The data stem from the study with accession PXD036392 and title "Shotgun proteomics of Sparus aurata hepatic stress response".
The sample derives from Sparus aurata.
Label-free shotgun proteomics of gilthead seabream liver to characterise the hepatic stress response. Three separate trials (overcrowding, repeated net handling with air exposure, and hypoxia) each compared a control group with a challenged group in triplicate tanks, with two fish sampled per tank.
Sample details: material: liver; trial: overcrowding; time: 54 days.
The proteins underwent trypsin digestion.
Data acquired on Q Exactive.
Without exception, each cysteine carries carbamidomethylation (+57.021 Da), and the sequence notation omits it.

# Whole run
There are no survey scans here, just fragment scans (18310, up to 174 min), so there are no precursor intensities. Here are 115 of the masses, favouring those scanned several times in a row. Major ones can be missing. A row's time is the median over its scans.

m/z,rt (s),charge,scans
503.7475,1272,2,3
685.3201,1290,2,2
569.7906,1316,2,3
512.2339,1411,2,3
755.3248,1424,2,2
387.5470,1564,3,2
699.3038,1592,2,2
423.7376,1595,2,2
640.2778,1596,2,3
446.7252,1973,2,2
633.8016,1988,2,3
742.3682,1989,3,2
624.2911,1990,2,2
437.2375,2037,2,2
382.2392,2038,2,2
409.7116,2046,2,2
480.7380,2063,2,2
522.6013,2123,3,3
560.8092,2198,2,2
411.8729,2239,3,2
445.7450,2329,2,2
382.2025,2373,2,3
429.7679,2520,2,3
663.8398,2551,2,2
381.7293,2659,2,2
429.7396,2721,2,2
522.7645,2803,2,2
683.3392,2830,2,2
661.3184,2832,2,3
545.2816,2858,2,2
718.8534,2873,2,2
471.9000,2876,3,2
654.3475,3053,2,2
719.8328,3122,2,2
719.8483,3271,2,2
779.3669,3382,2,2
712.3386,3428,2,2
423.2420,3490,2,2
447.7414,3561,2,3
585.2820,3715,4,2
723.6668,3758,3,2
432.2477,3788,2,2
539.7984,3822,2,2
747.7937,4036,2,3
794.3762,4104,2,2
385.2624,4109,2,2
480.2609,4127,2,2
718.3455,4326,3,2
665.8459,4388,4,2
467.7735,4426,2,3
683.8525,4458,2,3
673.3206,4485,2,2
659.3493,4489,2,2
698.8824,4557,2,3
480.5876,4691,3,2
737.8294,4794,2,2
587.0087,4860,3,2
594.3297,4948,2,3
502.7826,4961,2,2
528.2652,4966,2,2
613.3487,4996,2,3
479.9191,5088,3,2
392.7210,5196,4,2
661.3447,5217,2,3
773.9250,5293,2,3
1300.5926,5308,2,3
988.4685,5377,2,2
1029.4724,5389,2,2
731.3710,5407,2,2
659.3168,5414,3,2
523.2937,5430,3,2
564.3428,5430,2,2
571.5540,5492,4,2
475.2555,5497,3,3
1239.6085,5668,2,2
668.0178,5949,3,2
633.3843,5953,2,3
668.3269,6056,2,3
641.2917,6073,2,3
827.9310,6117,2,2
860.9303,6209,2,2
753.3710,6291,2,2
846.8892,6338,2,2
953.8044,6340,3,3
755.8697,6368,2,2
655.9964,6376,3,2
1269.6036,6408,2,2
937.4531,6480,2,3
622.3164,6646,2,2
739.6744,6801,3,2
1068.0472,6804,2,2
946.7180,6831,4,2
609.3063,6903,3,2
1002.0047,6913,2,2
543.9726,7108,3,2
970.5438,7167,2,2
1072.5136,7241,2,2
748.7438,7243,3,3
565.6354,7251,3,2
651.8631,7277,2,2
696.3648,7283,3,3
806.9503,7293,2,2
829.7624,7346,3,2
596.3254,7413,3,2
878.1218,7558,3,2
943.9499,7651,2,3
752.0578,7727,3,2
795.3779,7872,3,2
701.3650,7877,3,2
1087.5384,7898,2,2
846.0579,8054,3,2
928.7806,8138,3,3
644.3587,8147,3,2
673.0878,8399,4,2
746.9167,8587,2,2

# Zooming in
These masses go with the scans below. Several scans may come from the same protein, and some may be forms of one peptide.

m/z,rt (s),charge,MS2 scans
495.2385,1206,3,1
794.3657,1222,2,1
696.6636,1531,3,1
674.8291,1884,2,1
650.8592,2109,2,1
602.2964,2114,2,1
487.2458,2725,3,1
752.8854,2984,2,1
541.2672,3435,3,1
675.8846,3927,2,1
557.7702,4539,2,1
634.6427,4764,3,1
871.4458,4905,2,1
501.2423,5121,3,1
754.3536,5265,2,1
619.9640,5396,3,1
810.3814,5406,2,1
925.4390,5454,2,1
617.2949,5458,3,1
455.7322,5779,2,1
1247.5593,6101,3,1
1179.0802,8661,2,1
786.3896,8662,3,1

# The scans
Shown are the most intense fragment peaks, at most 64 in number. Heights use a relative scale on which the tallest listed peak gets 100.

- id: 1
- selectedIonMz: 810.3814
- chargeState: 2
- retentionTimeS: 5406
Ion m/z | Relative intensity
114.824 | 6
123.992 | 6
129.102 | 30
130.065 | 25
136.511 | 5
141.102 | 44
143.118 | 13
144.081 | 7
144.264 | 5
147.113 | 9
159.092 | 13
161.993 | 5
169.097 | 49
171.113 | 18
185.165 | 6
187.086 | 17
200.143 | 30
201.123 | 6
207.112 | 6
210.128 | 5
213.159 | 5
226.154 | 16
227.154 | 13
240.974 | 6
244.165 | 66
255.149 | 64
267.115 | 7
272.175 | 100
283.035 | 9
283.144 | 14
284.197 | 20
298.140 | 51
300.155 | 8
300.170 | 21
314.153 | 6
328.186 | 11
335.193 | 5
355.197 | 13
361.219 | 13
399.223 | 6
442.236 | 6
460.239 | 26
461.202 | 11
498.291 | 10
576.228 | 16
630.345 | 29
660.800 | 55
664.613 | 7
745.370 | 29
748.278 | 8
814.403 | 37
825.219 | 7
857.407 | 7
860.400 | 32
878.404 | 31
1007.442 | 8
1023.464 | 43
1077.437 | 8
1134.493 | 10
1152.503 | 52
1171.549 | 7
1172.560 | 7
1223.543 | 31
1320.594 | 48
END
Peptide call: WLPAEYDDGISEPK (0.99)
From: Myeloid-specific peroxidase (mpx, A0A671YI18)
Marked peaks:
- 129.10: y1-H2O
- 141.10: PA-CO internal
- 143.12: GI-CO internal
- 147.11: y1
- 159.09: W immonium
- 169.10: PA internal
- 171.11: GI internal
- 201.12: IS internal
- 226.15: y2-H2O
- 244.17: y2
- 272.18: a2
- 298.14: PAE internal
- 300.17: b2
- 355.20: y3-H2O
- 460.24: y4
- 461.20: PAEY internal
- 576.23: PAEYD internal
- 630.35: y6
- 660.80: y12²⁺
- 745.37: y7
- 860.40: y8
- 1023.46: y9
- 1134.49: y10-H2O
- 1152.50: y10
- 1223.54: y11
- 1320.59: y12

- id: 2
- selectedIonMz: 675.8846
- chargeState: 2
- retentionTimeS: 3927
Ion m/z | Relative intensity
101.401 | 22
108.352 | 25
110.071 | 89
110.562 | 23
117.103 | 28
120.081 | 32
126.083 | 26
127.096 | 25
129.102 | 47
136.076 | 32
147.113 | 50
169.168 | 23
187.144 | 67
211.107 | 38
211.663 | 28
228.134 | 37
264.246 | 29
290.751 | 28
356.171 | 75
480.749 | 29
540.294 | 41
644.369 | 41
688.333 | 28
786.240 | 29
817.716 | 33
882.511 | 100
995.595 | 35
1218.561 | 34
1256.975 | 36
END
Peptide call: FAHLAIQPNLAR (0.90)
From: Myeloid-specific peroxidase (mpx, A0A671YI18)
Marked peaks:
- 110.07: H immonium
- 120.08: F immonium
- 356.17: b3
- 540.29: b5
- 882.51: y8
- 995.60: y9

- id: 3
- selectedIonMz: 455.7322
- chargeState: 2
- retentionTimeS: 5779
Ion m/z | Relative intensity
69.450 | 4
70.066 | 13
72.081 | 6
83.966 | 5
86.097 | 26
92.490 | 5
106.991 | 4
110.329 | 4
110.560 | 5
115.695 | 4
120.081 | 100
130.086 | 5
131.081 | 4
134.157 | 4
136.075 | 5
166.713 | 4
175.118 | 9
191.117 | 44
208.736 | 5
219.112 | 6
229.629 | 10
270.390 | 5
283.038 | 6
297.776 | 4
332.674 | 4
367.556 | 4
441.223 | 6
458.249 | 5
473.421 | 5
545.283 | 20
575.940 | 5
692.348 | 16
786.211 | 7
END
Peptide call: AFFSPWR (0.98)
From: Myeloid-specific peroxidase (mpx, A0A671YI18)
Marked peaks:
- 70.07: P immonium
- 120.08: F immonium
- 175.12: y1
- 191.12: a2
- 219.11: b2
- 441.22: y3-NH3
- 458.25: y3
- 545.28: y4
- 692.35: y5

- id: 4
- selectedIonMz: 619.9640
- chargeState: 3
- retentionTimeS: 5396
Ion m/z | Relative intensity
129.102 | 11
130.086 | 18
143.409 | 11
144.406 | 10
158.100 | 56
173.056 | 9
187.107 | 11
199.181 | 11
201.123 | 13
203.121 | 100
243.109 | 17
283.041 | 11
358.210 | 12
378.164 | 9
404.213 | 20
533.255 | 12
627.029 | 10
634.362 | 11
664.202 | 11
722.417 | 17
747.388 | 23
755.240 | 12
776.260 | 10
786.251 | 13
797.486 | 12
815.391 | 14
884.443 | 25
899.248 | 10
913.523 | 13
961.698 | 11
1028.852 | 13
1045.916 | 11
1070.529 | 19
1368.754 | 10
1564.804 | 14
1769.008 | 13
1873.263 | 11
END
Peptide call: MVSDINGAWHTLEGAEK (0.90)
From: Actinin alpha 4 (ACTN4, A0A671WKF9)
Marked peaks:
- 129.10: y1-H2O
- 130.09: y1-NH3
- 203.12: a2
- 243.11: NGA internal
- 404.21: y4
- 533.26: y5
- 747.39: y7
- 884.44: y8
- 1070.53: y9

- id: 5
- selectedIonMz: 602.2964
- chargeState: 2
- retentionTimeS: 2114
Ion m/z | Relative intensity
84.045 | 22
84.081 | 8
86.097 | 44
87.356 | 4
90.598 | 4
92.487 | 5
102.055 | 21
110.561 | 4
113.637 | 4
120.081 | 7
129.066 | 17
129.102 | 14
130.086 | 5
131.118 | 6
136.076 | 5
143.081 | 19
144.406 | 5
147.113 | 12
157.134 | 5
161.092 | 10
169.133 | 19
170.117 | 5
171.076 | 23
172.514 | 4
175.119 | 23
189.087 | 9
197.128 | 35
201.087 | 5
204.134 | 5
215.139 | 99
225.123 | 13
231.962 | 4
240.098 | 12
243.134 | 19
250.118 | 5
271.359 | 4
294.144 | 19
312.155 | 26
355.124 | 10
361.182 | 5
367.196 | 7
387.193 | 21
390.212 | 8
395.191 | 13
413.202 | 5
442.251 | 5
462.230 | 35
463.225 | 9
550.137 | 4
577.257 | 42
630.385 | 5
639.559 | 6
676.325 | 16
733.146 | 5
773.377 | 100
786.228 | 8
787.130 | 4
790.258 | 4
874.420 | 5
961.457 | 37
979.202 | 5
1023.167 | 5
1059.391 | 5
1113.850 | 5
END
Peptide call: EISTPVDTADR (0.99)
From: T-complex protein 1 subunit gamma (CCT3, A0A671URF2)
Marked peaks:
- 84.05: E-H2O immonium
- 86.10: L/I immonium
- 102.06: a1
- 161.09: ST-CO internal
- 169.13: PV-CO internal
- 171.08: ST-H2O internal
- 175.12: y1
- 189.09: ST internal
- 197.13: PV internal
- 215.14: a2
- 225.12: b2-H2O
- 243.13: b2
- 312.16: b3-H2O
- 361.18: y3
- 387.19: y7²⁺
- 413.20: b4-H2O
- 462.23: y4
- 577.26: y5
- 676.33: y6
- 773.38: y7
- 874.42: y8
- 961.46: y9

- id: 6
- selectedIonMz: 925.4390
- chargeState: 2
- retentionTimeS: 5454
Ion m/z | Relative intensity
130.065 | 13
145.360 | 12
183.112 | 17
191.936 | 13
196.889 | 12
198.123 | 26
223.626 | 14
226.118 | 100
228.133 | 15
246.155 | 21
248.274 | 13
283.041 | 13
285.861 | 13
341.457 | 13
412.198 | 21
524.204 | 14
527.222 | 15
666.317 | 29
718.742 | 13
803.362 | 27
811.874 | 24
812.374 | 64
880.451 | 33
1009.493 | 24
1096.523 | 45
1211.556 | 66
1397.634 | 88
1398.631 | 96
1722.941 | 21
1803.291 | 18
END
Peptide call: LNPQWDSETLYQEAR (0.99)
From: Myeloid-specific peroxidase (mpx, A0A671YI18)
Marked peaks:
- 198.12: PQ-CO internal
- 226.12: PQ internal
- 228.13: b2
- 246.16: y2
- 412.20: PQW internal
- 527.22: PQWD internal
- 666.32: y5
- 803.36: y13-NH3²⁺
- 811.87: y13²⁺
- 880.45: y7
- 1009.49: y8
- 1096.52: y9
- 1211.56: y10
- 1397.63: y11
- 1398.63: y11 iso1

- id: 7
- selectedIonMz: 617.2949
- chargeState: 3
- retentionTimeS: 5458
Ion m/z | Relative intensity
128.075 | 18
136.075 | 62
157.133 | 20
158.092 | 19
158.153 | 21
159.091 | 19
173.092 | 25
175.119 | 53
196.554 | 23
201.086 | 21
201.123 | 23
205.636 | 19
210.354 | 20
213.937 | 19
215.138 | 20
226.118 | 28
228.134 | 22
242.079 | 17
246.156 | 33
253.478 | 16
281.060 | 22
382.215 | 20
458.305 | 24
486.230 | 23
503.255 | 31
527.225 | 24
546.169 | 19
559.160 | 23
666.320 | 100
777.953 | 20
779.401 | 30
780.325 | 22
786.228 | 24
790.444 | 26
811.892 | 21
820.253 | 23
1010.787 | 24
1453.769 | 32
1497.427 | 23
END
Same neutral mass as scan 6, in a different charge state and at about the same time. Recurring here: that scan's b2, y2 and y5.
Peptide call: LNPQWDSETLYQEAR (0.90)
From: Myeloid-specific peroxidase (mpx, A0A671YI18)
Marked peaks:
- 136.08: Y immonium
- 158.09: y1-NH3
- 159.09: W immonium
- 173.09: EA-CO internal
- 175.12: y1
- 201.09: EA internal
- 215.14: TL internal
- 226.12: PQ internal
- 228.13: b2
- 246.16: y2
- 486.23: y4-NH3
- 503.26: y4
- 527.23: PQWD internal
- 666.32: y5
- 779.40: y6

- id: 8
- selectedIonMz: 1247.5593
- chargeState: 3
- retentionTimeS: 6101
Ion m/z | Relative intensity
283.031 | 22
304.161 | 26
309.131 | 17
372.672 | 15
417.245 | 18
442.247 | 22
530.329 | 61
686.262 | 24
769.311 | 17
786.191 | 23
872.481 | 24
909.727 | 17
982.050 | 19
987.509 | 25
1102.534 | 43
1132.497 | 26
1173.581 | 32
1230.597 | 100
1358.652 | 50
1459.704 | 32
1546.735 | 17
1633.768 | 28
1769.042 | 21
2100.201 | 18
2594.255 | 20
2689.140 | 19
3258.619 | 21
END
Peptide call: EAEESGTTDVINTNSVTETESSTGAGADDDQVLLER (0.90)
From: Caldesmon 1b (A0A671VCP0)
Marked peaks:
- 304.16: y2
- 417.25: y3
- 530.33: y4
- 686.26: b7-H2O
- 872.48: y7
- 987.51: y8
- 1102.53: y9
- 1132.50: b11
- 1173.58: y10
- 1230.60: y11
- 1358.65: y13
- 1459.70: y14
- 1546.74: y15
- 1633.77: y16

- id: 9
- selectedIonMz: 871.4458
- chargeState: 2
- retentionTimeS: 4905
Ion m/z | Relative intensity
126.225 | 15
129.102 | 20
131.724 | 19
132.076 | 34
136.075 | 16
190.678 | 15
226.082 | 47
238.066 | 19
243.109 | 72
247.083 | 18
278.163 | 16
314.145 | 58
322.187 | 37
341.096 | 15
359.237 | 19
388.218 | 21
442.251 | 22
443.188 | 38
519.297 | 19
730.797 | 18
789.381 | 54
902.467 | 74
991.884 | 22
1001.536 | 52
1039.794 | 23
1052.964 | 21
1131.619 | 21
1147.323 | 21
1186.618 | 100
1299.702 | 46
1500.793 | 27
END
Peptide call: NQAELGQVLNNSDLAR (0.99)
From: Myeloid-specific peroxidase (mpx, A0A671YI18)
Marked peaks:
- 226.08: b2-NH3
- 243.11: b2
- 314.15: b3
- 359.24: y3
- 443.19: b4
- 789.38: y7
- 902.47: y8
- 1001.54: y9
- 1186.62: y11
- 1299.70: y12

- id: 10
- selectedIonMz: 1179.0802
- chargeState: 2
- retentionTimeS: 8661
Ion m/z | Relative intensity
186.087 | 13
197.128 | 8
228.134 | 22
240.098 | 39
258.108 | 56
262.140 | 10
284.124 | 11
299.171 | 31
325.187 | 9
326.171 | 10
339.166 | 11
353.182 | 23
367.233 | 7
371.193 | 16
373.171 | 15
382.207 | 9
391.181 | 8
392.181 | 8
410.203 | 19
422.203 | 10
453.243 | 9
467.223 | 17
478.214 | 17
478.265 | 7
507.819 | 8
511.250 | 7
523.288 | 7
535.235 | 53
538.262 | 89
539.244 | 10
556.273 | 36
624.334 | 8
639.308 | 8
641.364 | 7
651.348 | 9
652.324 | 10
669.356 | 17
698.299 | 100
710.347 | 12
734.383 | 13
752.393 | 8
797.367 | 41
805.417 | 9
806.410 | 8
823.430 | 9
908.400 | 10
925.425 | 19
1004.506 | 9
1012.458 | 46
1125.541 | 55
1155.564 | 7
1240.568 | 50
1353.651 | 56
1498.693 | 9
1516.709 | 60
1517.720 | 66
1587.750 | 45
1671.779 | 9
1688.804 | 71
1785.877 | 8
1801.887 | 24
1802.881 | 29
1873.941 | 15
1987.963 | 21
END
Peptide call: EQINALTAYLDLSQVYGSEDK (0.99)
From: Myeloid-specific peroxidase (mpx, A0A671YI18)
Marked peaks:
- 186.09: NA internal
- 228.13: IN internal
- 240.10: b2-H2O
- 258.11: b2
- 262.14: y2
- 299.17: INA internal
- 353.18: b3-H2O
- 371.19: b3
- 373.17: y3-H2O
- 391.18: y3
- 392.18: YLD internal
- 467.22: b4-H2O
- 478.21: y4
- 535.24: y5
- 538.26: b5-H2O
- 539.24: b5-NH3
- 556.27: b5
- 641.36: a6
- 651.35: b6-H2O
- 652.32: b6-NH3
- 669.36: b6
- 698.30: y6
- 752.39: b7-H2O
- 797.37: y7
- 823.43: b8-H2O
- 908.40: y8-NH3
- 925.43: y8
- 1004.51: b9
- 1012.46: y9
- 1125.54: y10
- 1240.57: y11
- 1353.65: y12
- 1498.69: y13-H2O
- 1516.71: y13
- 1517.72: y13 iso1
- 1587.75: y14
- 1671.78: y15-NH3
- 1688.80: y15
- 1801.89: y16
- 1802.88: y16 iso1

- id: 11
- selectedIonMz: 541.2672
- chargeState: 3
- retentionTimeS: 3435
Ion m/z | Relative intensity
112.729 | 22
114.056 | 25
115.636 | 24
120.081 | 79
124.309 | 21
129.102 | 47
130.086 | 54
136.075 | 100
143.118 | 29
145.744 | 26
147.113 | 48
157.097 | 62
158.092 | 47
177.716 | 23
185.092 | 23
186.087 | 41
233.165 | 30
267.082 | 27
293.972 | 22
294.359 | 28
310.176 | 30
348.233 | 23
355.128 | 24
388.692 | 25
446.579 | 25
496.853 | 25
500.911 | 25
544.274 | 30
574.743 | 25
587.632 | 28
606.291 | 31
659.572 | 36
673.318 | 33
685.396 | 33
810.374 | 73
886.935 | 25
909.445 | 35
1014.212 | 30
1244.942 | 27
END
Peptide call: SPLNATEVHESFYK (0.99)
From: Acyl-coenzyme A oxidase (ACOX1, A0A671YI28)
Marked peaks:
- 120.08: F immonium
- 129.10: y1-H2O
- 130.09: y1-NH3
- 136.08: Y immonium
- 147.11: y1
- 157.10: a2
- 158.09: NA-CO internal
- 185.09: b2
- 186.09: NA internal
- 310.18: y2
- 544.27: y4
- 673.32: y5
- 810.37: y6
- 909.45: y7

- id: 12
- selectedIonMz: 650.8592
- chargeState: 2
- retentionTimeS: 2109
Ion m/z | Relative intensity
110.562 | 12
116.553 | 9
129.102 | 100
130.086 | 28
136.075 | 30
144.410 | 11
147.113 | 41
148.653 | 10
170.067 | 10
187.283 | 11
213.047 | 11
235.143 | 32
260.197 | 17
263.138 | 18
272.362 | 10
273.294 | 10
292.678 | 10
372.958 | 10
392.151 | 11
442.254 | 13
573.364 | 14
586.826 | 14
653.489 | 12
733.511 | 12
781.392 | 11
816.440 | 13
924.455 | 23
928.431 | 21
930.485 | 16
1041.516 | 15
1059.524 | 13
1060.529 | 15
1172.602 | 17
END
Peptide call: KLENNEAELLK (0.99)
From: Caveolae associated protein 1b (CAVIN1, A0A671V3P7)
Marked peaks:
- 129.10: y1-H2O
- 130.09: y1-NH3
- 147.11: y1
- 260.20: y2
- 573.36: y5
- 781.39: b7-H2O
- 816.44: y7
- 928.43: b8
- 930.49: y8
- 1041.52: b9
- 1059.52: y9
- 1060.53: y9 iso1
- 1172.60: y10

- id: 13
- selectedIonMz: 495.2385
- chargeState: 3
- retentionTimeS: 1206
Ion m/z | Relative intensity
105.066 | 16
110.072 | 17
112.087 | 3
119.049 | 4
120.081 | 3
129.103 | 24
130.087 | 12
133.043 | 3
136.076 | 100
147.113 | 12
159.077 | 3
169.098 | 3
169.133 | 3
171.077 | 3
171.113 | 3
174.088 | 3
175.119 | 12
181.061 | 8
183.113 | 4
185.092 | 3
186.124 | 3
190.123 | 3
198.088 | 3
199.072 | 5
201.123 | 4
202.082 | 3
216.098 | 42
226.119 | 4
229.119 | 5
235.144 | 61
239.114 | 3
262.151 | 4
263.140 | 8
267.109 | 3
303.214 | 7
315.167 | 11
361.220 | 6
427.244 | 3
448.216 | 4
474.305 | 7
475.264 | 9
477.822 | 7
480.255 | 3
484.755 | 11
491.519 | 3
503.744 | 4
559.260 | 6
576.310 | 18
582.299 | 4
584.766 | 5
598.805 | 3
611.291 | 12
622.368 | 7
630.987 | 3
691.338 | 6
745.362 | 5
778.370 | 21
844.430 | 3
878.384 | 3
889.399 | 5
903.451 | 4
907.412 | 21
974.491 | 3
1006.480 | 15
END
Peptide call: YVSQVESDTGDRK (0.99)
From: Phosphotransferase (Q9IAM4)
Marked peaks:
- 112.09: R-NH3 immonium
- 129.10: y1-H2O
- 130.09: y1-NH3
- 136.08: Y immonium
- 147.11: y1
- 159.08: TG internal
- 198.09: SQ-H2O internal
- 201.12: VE-CO internal
- 216.10: SQ internal
- 229.12: VE internal
- 235.14: a2
- 263.14: b2
- 303.21: y2
- 315.17: VSQ internal
- 475.26: y4
- 503.74: y9²⁺
- 559.26: y10-NH3²⁺
- 576.31: y5
- 611.29: y11²⁺
- 691.34: y6
- 778.37: y7
- 889.40: y8-H2O
- 907.41: y8
- 1006.48: y9

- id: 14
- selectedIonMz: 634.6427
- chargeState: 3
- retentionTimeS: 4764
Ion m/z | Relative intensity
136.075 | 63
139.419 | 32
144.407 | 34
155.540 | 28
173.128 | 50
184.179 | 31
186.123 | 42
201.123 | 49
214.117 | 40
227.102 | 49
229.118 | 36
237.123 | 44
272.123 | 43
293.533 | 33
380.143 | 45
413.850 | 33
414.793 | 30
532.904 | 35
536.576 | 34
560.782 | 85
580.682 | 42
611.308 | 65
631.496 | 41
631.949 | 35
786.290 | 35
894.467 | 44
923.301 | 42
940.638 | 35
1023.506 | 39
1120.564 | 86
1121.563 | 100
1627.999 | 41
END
Peptide call: STTYDITPEETVDRFK (0.90)
From: a variant or close relative of ISG15 ubiquitin like modifier (A0A671XD06)
Marked peaks:
- 136.08: Y immonium
- 272.12: b3-H2O
- 380.14: TYD internal
- 560.78: y9²⁺
- 611.31: y10²⁺
- 894.47: y7
- 1023.51: y8
- 1120.56: y9
- 1121.56: y9 iso1

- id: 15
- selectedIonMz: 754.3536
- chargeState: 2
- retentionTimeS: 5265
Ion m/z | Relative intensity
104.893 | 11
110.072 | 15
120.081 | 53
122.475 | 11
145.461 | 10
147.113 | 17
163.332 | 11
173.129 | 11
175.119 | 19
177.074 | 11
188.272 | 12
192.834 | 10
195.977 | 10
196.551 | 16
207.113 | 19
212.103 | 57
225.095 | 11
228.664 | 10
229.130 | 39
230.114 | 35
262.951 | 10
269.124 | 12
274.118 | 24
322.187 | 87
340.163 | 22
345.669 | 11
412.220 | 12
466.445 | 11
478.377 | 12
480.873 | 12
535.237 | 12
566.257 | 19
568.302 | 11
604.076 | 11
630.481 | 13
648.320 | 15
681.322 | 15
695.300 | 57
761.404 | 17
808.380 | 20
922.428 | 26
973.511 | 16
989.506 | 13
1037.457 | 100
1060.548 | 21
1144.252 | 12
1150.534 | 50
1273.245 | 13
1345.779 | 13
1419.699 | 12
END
Peptide call: AGTQIDNIEEDFR (0.99)
From: Actinin alpha 4 (ACTN4, A0A671WKF9)
Marked peaks:
- 120.08: F immonium
- 175.12: y1
- 212.10: b3-H2O
- 230.11: b3
- 322.19: y2
- 340.16: b4-H2O
- 566.26: y4
- 681.32: y11-H2O²⁺
- 695.30: y5
- 808.38: y6
- 922.43: y7
- 1037.46: y8
- 1150.53: y9

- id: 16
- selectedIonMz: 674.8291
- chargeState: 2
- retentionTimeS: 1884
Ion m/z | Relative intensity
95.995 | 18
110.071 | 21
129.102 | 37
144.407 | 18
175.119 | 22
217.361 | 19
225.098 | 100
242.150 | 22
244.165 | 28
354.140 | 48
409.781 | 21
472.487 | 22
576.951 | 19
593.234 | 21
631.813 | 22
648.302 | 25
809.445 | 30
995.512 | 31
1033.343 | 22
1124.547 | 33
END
Peptide call: SHEGETAYISVR (0.90)
From: Splicing factor, arginine/serine-rich 1 (srsf1b, A0A671WQC9)
Marked peaks:
- 110.07: H immonium
- 175.12: y1
- 225.10: b2
- 354.14: b3
- 809.45: y7
- 995.51: y9
- 1124.55: y10

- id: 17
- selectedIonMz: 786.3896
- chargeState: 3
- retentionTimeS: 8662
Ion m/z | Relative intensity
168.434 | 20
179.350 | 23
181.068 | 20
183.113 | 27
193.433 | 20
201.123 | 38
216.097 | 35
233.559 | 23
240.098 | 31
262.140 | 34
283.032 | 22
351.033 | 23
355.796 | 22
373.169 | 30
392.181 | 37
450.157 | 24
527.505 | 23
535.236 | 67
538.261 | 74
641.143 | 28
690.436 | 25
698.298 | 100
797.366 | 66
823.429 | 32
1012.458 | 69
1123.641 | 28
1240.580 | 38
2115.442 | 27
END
The same neutral mass as scan 10, at another charge and at about the same time. Recurring here: that scan's y2, y5, y6, y7, y9 and y11.
Peptide call: EQINALTAYLDLSQVYGSEDK (0.90)
From: Myeloid-specific peroxidase (mpx, A0A671YI18)
Marked peaks:
- 183.11: LS-H2O internal
- 201.12: LS internal
- 216.10: SQ internal
- 240.10: b2-H2O
- 262.14: y2
- 373.17: y3-H2O
- 392.18: YLD internal
- 535.24: y5
- 538.26: b5-H2O
- 698.30: y6
- 797.37: y7
- 823.43: b8-H2O
- 1012.46: y9
- 1240.58: y11

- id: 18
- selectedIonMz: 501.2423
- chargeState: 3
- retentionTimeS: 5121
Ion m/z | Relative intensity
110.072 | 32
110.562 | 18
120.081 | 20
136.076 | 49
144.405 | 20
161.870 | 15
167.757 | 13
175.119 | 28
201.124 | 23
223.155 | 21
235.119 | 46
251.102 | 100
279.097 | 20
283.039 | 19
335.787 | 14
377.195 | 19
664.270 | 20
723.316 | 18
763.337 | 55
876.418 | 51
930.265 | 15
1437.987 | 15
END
Peptide call: DYLPHIVGDDAMR (0.99)
From: Myeloid-specific peroxidase (mpx, A0A671YI18)
Marked peaks:
- 110.07: H immonium
- 136.08: Y immonium
- 175.12: y1
- 235.12: PH internal
- 251.10: a2
- 279.10: b2
- 377.20: y3
- 664.27: y6
- 763.34: y7
- 876.42: y8

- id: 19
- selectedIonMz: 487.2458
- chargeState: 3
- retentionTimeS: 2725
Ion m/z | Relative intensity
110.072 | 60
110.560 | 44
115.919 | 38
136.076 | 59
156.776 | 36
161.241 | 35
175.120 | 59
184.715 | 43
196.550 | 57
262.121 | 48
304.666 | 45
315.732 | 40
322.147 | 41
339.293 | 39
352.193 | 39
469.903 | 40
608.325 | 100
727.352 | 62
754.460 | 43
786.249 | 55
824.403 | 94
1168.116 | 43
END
Peptide call: GRDHGLPGYNAFR (0.80)
From: Myeloid-specific peroxidase (mpx, A0A671YI18), if the peptide is right
Marked peaks:
- 110.07: H immonium
- 136.08: Y immonium
- 175.12: y1
- 262.12: b5²⁺
- 727.35: y6
- 824.40: y7

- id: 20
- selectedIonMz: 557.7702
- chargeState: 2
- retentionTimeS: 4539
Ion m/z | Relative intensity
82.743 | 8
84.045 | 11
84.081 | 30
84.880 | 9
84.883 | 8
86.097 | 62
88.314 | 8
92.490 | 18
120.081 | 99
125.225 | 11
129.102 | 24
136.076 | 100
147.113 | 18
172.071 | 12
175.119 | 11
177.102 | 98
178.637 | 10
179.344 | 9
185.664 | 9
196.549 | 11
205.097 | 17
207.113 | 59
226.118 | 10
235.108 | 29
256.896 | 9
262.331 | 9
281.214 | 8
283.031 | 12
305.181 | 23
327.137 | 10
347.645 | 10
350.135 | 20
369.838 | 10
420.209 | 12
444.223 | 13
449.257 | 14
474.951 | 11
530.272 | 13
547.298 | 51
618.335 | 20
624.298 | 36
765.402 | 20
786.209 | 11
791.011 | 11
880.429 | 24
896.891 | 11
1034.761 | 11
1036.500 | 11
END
Peptide call: YADFAPQFR (0.99)
From: Alpha-L-fucosidase (FUCA1, A0A671U1Y4)
Marked peaks:
- 84.05: Q-NH3 immonium
- 120.08: F immonium
- 136.08: Y immonium
- 175.12: y1
- 207.11: a2
- 226.12: PQ internal
- 235.11: b2
- 350.14: b3
- 444.22: FAPQ internal
- 530.27: y4-NH3
- 547.30: y4
- 618.34: y5
- 765.40: y6
- 880.43: y7

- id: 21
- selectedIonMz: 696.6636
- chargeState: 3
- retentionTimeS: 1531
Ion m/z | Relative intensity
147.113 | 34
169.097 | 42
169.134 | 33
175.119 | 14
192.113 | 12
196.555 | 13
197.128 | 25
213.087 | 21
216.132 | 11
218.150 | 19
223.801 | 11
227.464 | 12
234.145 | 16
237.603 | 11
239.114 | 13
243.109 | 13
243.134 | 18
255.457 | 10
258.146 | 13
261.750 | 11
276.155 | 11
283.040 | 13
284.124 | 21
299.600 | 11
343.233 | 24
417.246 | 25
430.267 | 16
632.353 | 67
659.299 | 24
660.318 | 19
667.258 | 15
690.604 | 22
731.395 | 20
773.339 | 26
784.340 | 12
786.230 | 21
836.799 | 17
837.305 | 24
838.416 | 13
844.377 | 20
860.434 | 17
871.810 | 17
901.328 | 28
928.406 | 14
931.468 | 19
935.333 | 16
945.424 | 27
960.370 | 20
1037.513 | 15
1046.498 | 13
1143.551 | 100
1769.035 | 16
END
Peptide call: KDEASQNATPDAETEASPVK (0.99)
From: PDS5 cohesin associated factor A (PDS5A, A0A671TFZ7)
Marked peaks:
- 147.11: y1
- 216.13: a2
- 284.12: PDA internal
- 343.23: y3
- 430.27: y4
- 659.30: b6
- 731.40: y7
- 773.34: b7
- 844.38: b8
- 860.43: y8
- 928.41: b9-NH3
- 931.47: y9
- 945.42: b9
- 1046.50: y10
- 1143.55: y11

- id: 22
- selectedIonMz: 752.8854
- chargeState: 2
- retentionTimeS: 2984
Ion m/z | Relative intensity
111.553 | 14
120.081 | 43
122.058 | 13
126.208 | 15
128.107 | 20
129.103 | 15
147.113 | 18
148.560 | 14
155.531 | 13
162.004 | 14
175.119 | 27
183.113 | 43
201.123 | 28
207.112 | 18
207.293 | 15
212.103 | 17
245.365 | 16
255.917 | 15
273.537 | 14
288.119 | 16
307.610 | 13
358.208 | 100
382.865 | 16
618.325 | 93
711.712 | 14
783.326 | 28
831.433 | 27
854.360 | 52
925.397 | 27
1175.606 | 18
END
Peptide call: VTEGTSVNVPYPNK (0.90)
From: MHC class II alpha antigen (Spau-DAA, C0LMM8)
Marked peaks:
- 129.10: y1-H2O
- 147.11: y1
- 183.11: b2-H2O
- 201.12: b2
- 212.10: PN internal
- 288.12: TEG internal
- 358.21: y3
- 618.33: y5
- 831.43: y7
- 1175.61: y11

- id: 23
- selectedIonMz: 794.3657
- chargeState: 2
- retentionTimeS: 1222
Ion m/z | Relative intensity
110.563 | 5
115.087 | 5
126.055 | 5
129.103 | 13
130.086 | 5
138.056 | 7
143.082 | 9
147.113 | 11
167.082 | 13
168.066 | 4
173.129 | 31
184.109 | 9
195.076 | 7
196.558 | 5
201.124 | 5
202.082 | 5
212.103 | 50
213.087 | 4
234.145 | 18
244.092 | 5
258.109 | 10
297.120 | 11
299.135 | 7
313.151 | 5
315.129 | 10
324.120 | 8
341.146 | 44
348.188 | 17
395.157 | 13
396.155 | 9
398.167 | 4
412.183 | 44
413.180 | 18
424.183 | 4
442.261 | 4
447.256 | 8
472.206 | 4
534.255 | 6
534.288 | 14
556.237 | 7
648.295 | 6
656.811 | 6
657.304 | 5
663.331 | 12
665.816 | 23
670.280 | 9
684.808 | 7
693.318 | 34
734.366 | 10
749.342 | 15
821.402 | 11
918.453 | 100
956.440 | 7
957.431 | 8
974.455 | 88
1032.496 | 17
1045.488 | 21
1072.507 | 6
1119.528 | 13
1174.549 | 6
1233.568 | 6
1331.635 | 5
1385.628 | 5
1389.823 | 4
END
Peptide call: AADPNSNPSAESVNSK (0.99)
From: PDS5 cohesin associated factor A (PDS5A, A0A671TFZ7)
Marked peaks:
- 115.09: a2
- 129.10: y1-H2O
- 130.09: y1-NH3
- 143.08: b2
- 147.11: y1
- 234.15: y2
- 258.11: b3
- 299.14: PNS internal
- 348.19: y3
- 398.17: ADPN internal
- 413.18: PNSN internal
- 447.26: y4
- 472.21: PSAES internal
- 534.29: y5
- 556.24: b6
- 656.81: y13-H2O²⁺
- 657.30: y13-NH3²⁺
- 663.33: y6
- 665.82: y13²⁺
- 670.28: b7
- 734.37: y7
- 821.40: y8
- 918.45: y9
- 1032.50: y10
- 1119.53: y11
- 1233.57: y12

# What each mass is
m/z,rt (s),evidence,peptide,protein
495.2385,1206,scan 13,YVSQVESDTGDRK,Phosphotransferase (Q9IAM4)
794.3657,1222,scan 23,AADPNSNPSAESVNSK,PDS5A
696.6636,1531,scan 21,KDEASQNATPDAETEASPVK,PDS5A
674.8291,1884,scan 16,SHEGETAYISVR,srsf1b
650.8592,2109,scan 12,KLENNEAELLK,CAVIN1
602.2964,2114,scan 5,EISTPVDTADR,CCT3
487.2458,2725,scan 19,GRDHGLPGYNAFR (uncertain),"mpx, if the peptide is right"
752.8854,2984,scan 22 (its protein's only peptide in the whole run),VTEGTSVNVPYPNK,Spau-DAA (rests on one peptide)
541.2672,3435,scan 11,SPLNATEVHESFYK,ACOX1
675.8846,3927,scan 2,FAHLAIQPNLAR,mpx
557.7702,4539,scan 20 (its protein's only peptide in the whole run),YADFAPQFR,FUCA1 (rests on one peptide)
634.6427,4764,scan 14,STTYDITPEETVDRFK,a variant or close relative of ISG15 ubiquitin like modifier (A0A671XD06)
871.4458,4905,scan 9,NQAELGQVLNNSDLAR,mpx
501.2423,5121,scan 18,DYLPHIVGDDAMR,mpx
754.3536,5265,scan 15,AGTQIDNIEEDFR,ACTN4
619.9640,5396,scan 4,MVSDINGAWHTLEGAEK,ACTN4
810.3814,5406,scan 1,WLPAEYDDGISEPK,mpx
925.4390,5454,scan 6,LNPQWDSETLYQEAR,mpx
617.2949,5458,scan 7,LNPQWDSETLYQEAR,mpx
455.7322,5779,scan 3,AFFSPWR,mpx
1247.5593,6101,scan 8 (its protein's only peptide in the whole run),EAEESGTTDVINTNSVTETESSTGAGADDDQVLLER,Caldesmon 1b (A0A671VCP0) (rests on one peptide)
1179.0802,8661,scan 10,EQINALTAYLDLSQVYGSEDK,mpx
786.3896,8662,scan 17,EQINALTAYLDLSQVYGSEDK,mpx

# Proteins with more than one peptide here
- Scans 1, 2, 3, 6, 7, 9, 10, 17 and 18: 7 peptides of Myeloid-specific peroxidase (mpx, A0A671YI18). These scans cover residues 169-182, 307-327, 418-432, 446-458, 486-497, 516-522 and 599-614 of its 906 residues. Scan 19 may belong here too.
- Scans 4 and 15: 2 peptides of Actinin alpha 4 (ACTN4, A0A671WKF9). These scans cover residues 35-47 and 347-363 of its 814 residues.
- Scans 21 and 23: 2 peptides of PDS5 cohesin associated factor A (PDS5A, A0A671TFZ7). These scans cover residues 1206-1225 and 1261-1276 of its 1367 residues.